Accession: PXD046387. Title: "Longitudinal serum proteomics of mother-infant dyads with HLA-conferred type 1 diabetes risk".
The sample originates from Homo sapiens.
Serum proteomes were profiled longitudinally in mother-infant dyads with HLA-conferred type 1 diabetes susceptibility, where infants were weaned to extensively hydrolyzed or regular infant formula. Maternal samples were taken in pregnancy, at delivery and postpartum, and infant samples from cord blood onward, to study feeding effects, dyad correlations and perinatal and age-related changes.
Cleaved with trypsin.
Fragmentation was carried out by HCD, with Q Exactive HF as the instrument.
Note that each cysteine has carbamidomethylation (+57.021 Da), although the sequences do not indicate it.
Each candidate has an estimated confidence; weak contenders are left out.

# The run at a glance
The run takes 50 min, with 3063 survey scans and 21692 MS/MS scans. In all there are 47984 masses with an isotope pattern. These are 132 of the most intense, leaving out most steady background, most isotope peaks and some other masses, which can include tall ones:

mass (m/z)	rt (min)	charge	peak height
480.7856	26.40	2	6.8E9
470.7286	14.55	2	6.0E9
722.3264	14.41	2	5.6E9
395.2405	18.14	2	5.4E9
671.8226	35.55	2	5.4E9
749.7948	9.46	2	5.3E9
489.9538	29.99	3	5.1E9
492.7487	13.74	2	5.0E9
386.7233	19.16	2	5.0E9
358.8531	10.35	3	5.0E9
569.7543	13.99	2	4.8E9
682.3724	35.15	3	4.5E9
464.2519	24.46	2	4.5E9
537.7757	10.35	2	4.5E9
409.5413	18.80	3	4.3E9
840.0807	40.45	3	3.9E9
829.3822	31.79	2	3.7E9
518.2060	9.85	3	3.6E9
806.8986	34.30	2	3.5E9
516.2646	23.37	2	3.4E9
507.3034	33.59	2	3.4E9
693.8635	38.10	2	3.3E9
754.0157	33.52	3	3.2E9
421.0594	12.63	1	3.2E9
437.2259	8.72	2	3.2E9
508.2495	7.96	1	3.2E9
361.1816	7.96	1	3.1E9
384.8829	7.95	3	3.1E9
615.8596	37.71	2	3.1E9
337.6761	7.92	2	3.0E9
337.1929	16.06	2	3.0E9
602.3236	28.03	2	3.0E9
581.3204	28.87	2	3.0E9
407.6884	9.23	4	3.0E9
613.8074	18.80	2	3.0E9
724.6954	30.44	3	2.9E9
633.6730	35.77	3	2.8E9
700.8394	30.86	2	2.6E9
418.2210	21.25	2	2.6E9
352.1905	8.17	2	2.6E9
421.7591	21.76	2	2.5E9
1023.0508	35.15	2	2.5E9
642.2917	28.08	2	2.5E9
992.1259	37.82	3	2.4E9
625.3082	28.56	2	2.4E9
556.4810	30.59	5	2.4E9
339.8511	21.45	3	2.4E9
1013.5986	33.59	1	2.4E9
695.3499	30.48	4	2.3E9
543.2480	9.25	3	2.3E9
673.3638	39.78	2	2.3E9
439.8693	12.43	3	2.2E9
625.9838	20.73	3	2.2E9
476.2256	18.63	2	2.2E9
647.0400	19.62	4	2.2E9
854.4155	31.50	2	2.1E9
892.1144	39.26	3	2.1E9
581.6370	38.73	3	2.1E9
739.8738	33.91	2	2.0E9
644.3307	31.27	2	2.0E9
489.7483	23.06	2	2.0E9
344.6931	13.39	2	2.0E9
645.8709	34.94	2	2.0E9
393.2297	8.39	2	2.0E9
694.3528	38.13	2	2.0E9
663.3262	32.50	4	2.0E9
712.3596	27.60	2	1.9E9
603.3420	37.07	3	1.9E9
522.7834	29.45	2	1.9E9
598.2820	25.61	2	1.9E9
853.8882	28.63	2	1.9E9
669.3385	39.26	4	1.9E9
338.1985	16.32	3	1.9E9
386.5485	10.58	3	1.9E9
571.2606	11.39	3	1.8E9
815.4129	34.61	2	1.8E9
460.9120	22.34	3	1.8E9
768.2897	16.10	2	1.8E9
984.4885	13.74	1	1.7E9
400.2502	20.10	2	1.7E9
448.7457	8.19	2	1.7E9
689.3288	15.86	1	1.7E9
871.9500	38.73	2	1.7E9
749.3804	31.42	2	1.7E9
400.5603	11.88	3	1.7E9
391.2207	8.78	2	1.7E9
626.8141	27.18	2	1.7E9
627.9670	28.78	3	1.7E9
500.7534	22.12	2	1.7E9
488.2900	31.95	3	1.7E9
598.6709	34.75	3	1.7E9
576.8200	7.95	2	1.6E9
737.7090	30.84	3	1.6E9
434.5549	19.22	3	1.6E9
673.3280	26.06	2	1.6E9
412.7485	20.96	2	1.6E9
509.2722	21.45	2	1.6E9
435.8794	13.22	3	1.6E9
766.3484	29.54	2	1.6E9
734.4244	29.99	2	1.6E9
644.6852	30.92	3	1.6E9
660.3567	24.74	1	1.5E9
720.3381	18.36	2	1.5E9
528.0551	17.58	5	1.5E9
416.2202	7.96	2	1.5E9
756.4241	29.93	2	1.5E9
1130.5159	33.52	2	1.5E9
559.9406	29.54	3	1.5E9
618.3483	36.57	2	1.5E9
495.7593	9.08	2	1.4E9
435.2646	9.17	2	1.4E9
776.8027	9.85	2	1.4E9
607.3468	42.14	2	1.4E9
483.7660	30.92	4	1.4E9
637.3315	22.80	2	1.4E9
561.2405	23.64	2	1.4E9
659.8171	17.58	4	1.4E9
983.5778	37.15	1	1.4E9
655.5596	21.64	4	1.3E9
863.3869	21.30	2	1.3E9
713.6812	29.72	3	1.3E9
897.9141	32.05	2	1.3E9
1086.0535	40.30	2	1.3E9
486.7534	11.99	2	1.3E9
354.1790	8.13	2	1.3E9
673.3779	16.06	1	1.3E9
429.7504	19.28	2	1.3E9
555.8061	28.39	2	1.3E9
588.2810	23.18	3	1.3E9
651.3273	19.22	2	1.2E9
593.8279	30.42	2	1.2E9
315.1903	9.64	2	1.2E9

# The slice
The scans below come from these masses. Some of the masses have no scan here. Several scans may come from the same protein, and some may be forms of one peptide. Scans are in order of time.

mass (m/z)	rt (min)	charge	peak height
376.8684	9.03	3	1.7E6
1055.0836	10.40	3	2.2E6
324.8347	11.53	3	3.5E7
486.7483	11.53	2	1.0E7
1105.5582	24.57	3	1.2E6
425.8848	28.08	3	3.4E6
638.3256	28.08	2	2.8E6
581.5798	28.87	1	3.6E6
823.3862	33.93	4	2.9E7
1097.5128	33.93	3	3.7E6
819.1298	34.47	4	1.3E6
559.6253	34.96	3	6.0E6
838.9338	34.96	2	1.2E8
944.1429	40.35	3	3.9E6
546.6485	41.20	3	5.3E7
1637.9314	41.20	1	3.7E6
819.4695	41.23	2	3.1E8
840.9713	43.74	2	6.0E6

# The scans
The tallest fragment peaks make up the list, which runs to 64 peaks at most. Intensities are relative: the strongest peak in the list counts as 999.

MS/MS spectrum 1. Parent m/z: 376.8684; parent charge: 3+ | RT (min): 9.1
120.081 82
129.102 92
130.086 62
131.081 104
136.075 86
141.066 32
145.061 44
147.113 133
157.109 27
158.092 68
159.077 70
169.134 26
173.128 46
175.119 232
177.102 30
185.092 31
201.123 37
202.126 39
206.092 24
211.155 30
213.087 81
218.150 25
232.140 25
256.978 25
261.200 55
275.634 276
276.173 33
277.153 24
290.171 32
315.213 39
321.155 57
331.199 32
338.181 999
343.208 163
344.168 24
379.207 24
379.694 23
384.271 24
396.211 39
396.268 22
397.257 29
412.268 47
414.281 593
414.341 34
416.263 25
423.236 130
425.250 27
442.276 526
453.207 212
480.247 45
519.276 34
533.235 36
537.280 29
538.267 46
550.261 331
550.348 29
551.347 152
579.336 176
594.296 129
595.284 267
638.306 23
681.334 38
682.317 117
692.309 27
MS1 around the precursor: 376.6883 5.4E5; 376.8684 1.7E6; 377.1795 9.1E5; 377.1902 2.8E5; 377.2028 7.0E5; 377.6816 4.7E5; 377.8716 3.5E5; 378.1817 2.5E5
What each peak is:
mz,ion
175.119,y1 +R
338.181,y2 +Y
453.207,y3 +D
550.261,y4 +P
275.634,y4 2+
344.168,y5 2+ +H
343.208,b3 +RVS
442.276,b4 +V
579.336,b5 +H
290.171,b5 2+
396.211,b7 2+ +PD
157.109,y1-H2O
158.092,y1-NH3
321.155,y2-NH3
533.235,y4-NH3
120.081,b2-NH3 2+
425.250,b4-NH3
315.213,a3
414.281,a4
185.092,internal-PD-CO
213.087,internal-PD
423.236,internal-VSVH
136.075,imm(Y)
Top candidate: RVSVHPDYR (confidence 0.99)

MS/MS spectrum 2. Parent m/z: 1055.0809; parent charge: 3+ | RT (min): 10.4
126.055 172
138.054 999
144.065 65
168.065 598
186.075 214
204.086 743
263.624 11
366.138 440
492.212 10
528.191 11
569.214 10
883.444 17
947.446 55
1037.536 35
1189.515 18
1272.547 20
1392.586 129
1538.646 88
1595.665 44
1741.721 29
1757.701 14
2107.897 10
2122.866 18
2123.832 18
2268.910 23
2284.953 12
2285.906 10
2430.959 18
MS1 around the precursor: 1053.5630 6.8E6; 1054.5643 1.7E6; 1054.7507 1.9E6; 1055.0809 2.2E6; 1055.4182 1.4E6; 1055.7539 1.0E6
What each peak is: -
Top candidate: no reliable match

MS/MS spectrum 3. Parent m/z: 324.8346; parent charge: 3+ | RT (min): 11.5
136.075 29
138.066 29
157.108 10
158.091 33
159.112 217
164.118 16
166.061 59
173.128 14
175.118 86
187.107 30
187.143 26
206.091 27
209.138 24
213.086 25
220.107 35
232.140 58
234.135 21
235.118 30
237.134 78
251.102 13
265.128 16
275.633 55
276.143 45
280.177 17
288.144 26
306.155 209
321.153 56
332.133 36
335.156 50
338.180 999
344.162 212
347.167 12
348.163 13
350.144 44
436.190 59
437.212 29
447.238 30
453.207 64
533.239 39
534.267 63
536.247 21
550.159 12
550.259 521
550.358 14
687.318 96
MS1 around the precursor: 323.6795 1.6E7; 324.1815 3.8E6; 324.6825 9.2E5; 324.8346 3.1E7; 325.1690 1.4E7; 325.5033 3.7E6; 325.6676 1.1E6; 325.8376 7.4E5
Against scan 1, this peptide measures about 156.10 Da lighter. Shared peaks include that scan's y1, y2, y3, y4, y4 2+ and y5 2+. Shifted by that mass: that scan's b3 to 187.107 (b2 here).
What each peak is:
mz,ion
175.118,y1 +R
338.180,y2 +Y
453.207,y3 +D
550.259,y4 +P
275.633,y4 2+
687.318,y5 +H
344.162,y5 2+
437.212,y7 2+ +SV
187.107,b2 +VS
157.108,y1-H2O
158.091,y1-NH3
321.153,y2-NH3
335.156,y5-H2O 2+
159.112,a2
209.138,internal-VH-CO
213.086,internal-PD
235.118,internal-HP
237.134,internal-VH
350.144,internal-HPD
136.075,imm(Y)
Top candidate: VSVHPDYR (confidence 0.99)

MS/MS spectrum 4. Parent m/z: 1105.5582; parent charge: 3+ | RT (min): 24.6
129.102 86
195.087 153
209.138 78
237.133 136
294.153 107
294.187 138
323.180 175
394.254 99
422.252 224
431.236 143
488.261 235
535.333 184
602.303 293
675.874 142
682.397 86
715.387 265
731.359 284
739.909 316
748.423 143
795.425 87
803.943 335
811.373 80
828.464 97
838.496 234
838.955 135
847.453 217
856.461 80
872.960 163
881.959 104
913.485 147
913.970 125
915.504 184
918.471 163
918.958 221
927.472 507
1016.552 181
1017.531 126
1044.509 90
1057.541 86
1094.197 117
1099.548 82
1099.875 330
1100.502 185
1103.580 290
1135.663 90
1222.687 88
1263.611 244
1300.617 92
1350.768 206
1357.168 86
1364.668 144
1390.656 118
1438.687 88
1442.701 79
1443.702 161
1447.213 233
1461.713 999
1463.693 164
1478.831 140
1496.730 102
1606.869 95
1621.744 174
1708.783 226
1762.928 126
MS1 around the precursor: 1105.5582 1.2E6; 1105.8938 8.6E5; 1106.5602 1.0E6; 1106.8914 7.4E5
What each peak is:
mz,ion
431.236,y3 +HFK
488.261,y4 +G
602.303,y5 +N
715.387,y6 +L
828.464,y7 +L
915.504,y8 +S
1016.552,y9 +T
1103.580,y10 +S
1263.611,y11 +C
1364.668,y12 +T
1461.713,y13 +P
731.359,y13 2+
1621.744,y14 +C
811.373,y14 2+
1708.783,y15 +S
1390.656,y24 2+
1447.213,y25 2+ +L
1496.730,y26 2+ +V
323.180,b3 +KGH
422.252,b4 +V
535.333,b5 +L
682.397,b6 +F
838.496,b7 +R
1135.663,b10 +PTV
1222.687,b11 +S
1350.768,b12 +Q
675.874,b12 2+
1478.831,b13 +Q
739.909,b13 2+
1606.869,b14 +Q
803.943,b14 2+
847.453,b15 2+ +S
927.472,b16 2+ +C
1300.617,b23 2+
1357.168,b24 2+ +L
1442.701,b26 2+ +NG
129.102,y1-H2O
1443.702,y13-H2O
1438.687,y25-NH3 2+
795.425,b14-NH3 2+
838.955,b15-NH3 2+
918.471,b16-H2O 2+
918.958,b16-NH3 2+
1017.531,b18-H2O 2+
394.254,a4
1099.548,p-H2O 3+
1099.875,p-NH3 3+
195.087,internal-GH
209.138,internal-HV-CO
237.133,internal-HV
294.153,internal-GHV
Top candidate: KGHVLFRPTVSQQQSCPTCSTSLLNGHFK (confidence 0.99)

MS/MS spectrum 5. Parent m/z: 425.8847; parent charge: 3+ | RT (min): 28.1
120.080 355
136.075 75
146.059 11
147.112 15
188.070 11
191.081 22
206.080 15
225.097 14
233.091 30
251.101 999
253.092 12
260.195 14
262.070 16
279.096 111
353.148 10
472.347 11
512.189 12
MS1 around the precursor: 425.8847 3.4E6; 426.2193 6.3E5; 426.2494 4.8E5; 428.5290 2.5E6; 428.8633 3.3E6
What each peak is:
mz,ion
147.112,y1 +K
260.195,y2 +I
472.347,y4 +IV
253.092,b2 +N[Deamidated]H
512.189,b4 +MQ
225.097,a2
136.075,imm(Y)
Top candidate: N[Deamidated]HMQYEIVIK (confidence 0.85)

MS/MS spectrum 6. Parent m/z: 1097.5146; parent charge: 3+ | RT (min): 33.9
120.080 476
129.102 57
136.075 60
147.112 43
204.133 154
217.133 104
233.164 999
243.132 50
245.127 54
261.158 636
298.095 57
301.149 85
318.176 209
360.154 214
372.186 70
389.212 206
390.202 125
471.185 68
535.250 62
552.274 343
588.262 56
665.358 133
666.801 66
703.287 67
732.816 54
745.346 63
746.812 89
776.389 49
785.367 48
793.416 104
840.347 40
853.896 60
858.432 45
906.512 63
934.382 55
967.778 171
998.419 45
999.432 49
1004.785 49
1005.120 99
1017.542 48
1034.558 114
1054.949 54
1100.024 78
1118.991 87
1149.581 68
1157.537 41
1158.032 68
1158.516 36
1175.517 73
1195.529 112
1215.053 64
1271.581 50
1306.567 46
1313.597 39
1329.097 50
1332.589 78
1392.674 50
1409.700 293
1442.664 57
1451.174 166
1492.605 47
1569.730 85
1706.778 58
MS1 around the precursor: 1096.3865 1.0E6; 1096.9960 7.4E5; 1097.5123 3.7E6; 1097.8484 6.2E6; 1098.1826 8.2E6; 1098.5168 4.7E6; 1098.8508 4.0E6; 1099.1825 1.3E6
What each peak is:
mz,ion
147.112,y1 +K
204.133,y2 +G
318.176,y3 +N
389.212,y4 +A
552.274,y5 +Y
665.358,y6 +I
793.416,y7 +Q
1034.558,y9 +QL
1149.581,y10 +D
1409.700,y12 +PY
1569.730,y13 +C
785.367,y13 2+
1706.778,y14 +H
853.896,y14 2+
1100.024,y18 2+
1157.537,y19 2+ +D
1215.053,y20 2+ +D
1271.581,y21 2+ +I
1329.097,y22 2+ +D
967.778,y24 3+ +PF
261.158,b2 +FL
390.202,b3 +E
129.102,y1-H2O
301.149,y3-NH3
535.250,y5-NH3
776.389,y7-NH3
1017.542,y9-NH3
1392.674,y12-NH3
372.186,b3-H2O
233.164,a2
217.133,internal-PF-CO
243.132,internal-LE
245.127,internal-PF
298.095,internal-HC
360.154,internal-PFD
588.262,internal-PFDID
703.287,internal-PFDIDD
745.346,internal-PYDQLQ
120.080,imm(F)
136.075,imm(Y)
1158.032,y19 2+ 13C
Top candidate: FLEPFDIDDHQQVHCPYDQLQIYANGK (confidence 0.99)

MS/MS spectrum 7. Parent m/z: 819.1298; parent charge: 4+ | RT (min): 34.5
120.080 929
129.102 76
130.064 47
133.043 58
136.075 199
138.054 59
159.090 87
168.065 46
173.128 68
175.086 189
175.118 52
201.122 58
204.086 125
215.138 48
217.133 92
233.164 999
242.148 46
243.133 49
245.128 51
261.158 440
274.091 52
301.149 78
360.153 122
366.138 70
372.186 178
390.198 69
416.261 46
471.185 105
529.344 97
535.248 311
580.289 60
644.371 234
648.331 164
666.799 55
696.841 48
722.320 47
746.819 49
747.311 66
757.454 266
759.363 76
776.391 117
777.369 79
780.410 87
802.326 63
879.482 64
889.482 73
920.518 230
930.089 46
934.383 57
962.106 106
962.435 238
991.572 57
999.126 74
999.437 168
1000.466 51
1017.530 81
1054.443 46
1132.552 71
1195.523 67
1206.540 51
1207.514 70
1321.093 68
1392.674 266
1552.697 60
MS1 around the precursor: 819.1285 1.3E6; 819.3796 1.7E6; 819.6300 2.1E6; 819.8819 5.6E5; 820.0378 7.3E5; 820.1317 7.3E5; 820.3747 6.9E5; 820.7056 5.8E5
What each peak is: -
Top candidate: unassigned

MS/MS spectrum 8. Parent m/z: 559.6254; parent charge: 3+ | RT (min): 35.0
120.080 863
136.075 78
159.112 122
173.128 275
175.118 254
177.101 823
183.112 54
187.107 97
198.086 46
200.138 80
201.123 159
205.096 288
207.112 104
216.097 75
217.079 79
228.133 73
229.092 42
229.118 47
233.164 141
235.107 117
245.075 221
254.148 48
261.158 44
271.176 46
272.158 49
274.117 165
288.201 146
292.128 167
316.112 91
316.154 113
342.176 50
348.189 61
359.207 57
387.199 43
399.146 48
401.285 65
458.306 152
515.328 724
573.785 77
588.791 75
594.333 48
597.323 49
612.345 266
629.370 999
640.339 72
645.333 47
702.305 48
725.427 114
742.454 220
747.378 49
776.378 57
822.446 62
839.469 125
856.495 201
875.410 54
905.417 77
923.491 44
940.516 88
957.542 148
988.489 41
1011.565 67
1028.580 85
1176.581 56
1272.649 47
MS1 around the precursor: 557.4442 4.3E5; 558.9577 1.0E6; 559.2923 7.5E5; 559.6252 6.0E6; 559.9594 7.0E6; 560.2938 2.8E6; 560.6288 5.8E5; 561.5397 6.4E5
What each peak is:
mz,ion
175.118,y1 +R
288.201,y2 +L
401.285,y3 +L
458.306,y4 +G
515.328,y5 +G
629.370,y6 +N
742.454,y7 +L
856.495,y8 +N
957.542,y9 +T
1028.580,y10 +A
1272.649,y12 +DE
205.096,b2 +GF
292.128,b3 +S
271.176,y2-NH3
612.345,y6-NH3
725.427,y7-NH3
839.469,y8-NH3
940.516,y9-NH3
274.117,b3-H2O
387.199,b4-H2O
702.305,b7-H2O
177.101,a2
173.128,internal-SL-CO
183.112,internal-SL-H2O
198.086,internal-TN-H2O
200.138,internal-NL-CO
201.123,internal-SL
207.112,internal-FS-CO
216.097,internal-TN
217.079,internal-DE-CO
228.133,internal-NL
229.092,internal-NGG
229.118,internal-LD
235.107,internal-FS
245.075,internal-DE
316.112,internal-DEA
342.176,internal-NLN
348.189,internal-FSL
120.080,imm(F)
Top candidate: GFSLDEATNLNGGLLR (confidence 0.99)

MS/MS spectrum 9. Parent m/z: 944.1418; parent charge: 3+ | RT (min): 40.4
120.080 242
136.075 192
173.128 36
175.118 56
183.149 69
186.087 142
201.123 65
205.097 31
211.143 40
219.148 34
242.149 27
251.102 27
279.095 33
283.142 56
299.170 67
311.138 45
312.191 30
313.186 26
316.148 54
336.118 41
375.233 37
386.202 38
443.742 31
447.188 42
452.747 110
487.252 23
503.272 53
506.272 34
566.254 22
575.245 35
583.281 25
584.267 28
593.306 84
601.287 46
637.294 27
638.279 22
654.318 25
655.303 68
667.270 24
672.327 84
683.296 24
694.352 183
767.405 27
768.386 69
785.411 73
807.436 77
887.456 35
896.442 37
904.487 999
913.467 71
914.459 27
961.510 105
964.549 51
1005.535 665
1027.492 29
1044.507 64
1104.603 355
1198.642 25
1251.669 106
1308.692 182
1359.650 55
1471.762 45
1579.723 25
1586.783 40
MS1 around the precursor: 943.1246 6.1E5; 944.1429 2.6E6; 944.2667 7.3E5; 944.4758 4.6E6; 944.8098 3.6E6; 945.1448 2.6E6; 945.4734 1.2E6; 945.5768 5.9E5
What each peak is:
mz,ion
175.118,y1 +R
375.233,y3 +SI
506.272,y4 +M
593.306,y5 +S
694.352,y6 +T
807.436,y7 +L
904.487,y8 +P
452.747,y8 2+
1005.535,y9 +T
503.272,y9 2+
1104.603,y10 +V
1251.669,y11 +F
1308.692,y12 +G
1471.762,y13 +Y
1586.783,y14 +D
186.087,b2 +AN
299.170,b3 +L
386.202,b4 +S
601.287,b6 +SQ
672.327,b7 +A
785.411,b8 +L
913.467,b9 +Q
1044.507,b10 +M
1359.650,b13 +SLD
1579.723,b15 +YG
887.456,y8-NH3
443.742,y8-H2O 2+
583.281,b6-H2O
584.267,b6-NH3
654.318,b7-H2O
655.303,b7-NH3
767.405,b8-H2O
768.386,b8-NH3
896.442,b9-NH3
1027.492,b10-NH3
173.128,internal-LS-CO
183.149,internal-PL-CO
201.123,internal-LS
205.097,internal-GF
211.143,internal-PL
242.149,internal-LQ
251.102,internal-DY-CO
279.095,internal-DY
312.191,internal-TPL
313.186,internal-QAL
316.148,internal-SLD
336.118,internal-DYG
447.188,internal-MSLD
120.080,imm(F)
136.075,imm(Y)
Top candidate: ANLSSQALQMSLDYGFVTPLTSMSIR (confidence 0.99)

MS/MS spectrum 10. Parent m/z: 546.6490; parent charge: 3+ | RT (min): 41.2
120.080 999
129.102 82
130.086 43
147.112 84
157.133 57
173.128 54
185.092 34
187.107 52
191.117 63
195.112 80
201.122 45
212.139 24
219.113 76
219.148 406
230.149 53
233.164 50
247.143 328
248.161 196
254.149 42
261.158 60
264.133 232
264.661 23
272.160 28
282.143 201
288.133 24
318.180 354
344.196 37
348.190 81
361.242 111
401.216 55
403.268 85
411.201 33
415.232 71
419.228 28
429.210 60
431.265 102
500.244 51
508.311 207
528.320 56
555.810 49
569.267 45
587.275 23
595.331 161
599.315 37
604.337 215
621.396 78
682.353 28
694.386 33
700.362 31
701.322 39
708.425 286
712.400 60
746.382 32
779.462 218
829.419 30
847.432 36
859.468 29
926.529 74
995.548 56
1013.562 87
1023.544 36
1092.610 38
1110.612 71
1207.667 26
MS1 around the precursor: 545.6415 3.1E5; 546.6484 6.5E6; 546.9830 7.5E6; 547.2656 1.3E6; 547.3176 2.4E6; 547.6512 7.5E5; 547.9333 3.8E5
What each peak is:
mz,ion
147.112,y1 +K
248.161,y2 +T
361.242,y3 +L
508.311,y4 +F
621.396,y5 +I
708.425,y6 +S
779.462,y7 +A
926.529,y8 +F
1013.562,y9 +S
1110.612,y10 +P
555.810,y10 2+
1207.667,y11 +P
604.337,y11 2+
247.143,b2 +VF
318.180,b3 +A
431.265,b4 +I
528.320,b5 +P
712.400,b7 +PS
859.468,b8 +F
129.102,y1-H2O
130.086,y1-NH3
230.149,y2-H2O
995.548,y9-H2O
1092.610,y10-H2O
595.331,y11-H2O 2+
694.386,b7-H2O
219.148,a2
403.268,a4
173.128,internal-SI-CO
185.092,internal-PS
191.117,internal-FA-CO
195.112,internal-PP
201.122,internal-SI
219.113,internal-FA
233.164,internal-IF-CO
254.149,internal-ASI-H2O
261.158,internal-IF
264.133,internal-PPS-H2O
272.160,internal-ASI
282.143,internal-PPS
348.190,internal-SIF
419.228,internal-FASI
429.210,internal-PPSF
500.244,internal-PPSFA
120.080,imm(F)
Top candidate: VFAIPPSFASIFLTK (confidence 0.99)

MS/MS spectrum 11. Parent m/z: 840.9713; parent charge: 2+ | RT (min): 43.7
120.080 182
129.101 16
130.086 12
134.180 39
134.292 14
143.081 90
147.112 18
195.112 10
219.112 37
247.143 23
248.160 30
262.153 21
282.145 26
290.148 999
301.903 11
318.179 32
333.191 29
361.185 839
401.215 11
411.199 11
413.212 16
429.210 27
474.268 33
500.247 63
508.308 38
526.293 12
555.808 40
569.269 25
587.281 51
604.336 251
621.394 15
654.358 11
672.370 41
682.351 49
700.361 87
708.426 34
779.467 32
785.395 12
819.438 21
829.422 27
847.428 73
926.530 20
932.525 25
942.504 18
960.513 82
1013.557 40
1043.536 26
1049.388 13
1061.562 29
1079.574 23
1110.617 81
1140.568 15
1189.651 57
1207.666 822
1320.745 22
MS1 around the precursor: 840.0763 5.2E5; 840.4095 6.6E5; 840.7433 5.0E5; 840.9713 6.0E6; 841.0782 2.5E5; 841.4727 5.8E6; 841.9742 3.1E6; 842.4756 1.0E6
Against scan 10, the neutral mass is about 43.00 Da heavier. The peaks in common include that scan's y6, y7, y8, y9, y10, y10 2+, y11 and y11 2+. Shifted by that mass: that scan's b2 to 290.148, b3 to 361.185, b4 to 474.268.
What each peak is:
mz,ion
147.112,y1 +K
248.160,y2 +T
508.308,y4 +FL
621.394,y5 +I
708.426,y6 +S
779.467,y7 +A
926.530,y8 +F
1013.557,y9 +S
1110.617,y10 +P
555.808,y10 2+
1207.666,y11 +P
604.336,y11 2+
1320.745,y12 +I
143.081,b1 +[Carbamyl]-V
290.148,b2 +F
361.185,b3 +A
474.268,b4 +I
129.101,y1-H2O
130.086,y1-NH3
1189.651,y11-H2O
262.153,a2
333.191,a3
195.112,internal-PP
219.112,internal-FA
282.145,internal-PPS
429.210,internal-PPSF
500.247,internal-PPSFA
587.281,internal-PPSFAS
120.080,imm(F)
Top candidate: [Carbamyl]-VFAIPPSFASIFLTK (confidence 0.85)

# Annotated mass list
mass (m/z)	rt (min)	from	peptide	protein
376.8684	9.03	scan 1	RVSVHPDYR	C1R
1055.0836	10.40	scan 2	unknown	-
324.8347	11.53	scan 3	VSVHPDYR	C1R
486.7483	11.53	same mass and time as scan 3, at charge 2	VSVHPDYR	C1R
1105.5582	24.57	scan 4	KGHVLFRPTVSQQQSCPTCSTSLLNGHFK	ITIH1
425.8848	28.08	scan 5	N[Deamidated]HMQYEIVIK	ITIH1
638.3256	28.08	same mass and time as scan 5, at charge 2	N[Deamidated]HMQYEIVIK	ITIH1
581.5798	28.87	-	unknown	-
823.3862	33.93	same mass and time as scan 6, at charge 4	FLEPFDIDDHQQVHCPYDQLQIYANGK	C1R
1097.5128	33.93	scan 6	FLEPFDIDDHQQVHCPYDQLQIYANGK	C1R
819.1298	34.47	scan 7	unknown	-
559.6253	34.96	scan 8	GFSLDEATNLNGGLLR	ITIH1
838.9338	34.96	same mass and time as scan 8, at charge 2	GFSLDEATNLNGGLLR	ITIH1
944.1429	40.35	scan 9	ANLSSQALQMSLDYGFVTPLTSMSIR	ITIH1
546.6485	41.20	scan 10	VFAIPPSFASIFLTK	IGHM (or a close relative)
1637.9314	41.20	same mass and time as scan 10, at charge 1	VFAIPPSFASIFLTK	IGHM (or a close relative)
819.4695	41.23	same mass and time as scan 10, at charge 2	VFAIPPSFASIFLTK	IGHM (or a close relative)
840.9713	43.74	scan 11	[Carbamyl]-VFAIPPSFASIFLTK	IGHM (or a close relative)

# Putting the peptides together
- Scans 1, 3 and 6: 3 peptides of Complement C1r subcomponent (C1R, P00736). These scans cover residues 236-262 and 539-547 of its 705 residues.
- Scans 4, 5, 8 and 9: 4 peptides of Inter-alpha-trypsin inhibitor heavy chain H1 (ITIH1, P19827). These scans cover residues 171-180, 229-257, 361-376 and 587-612 of its 911 residues.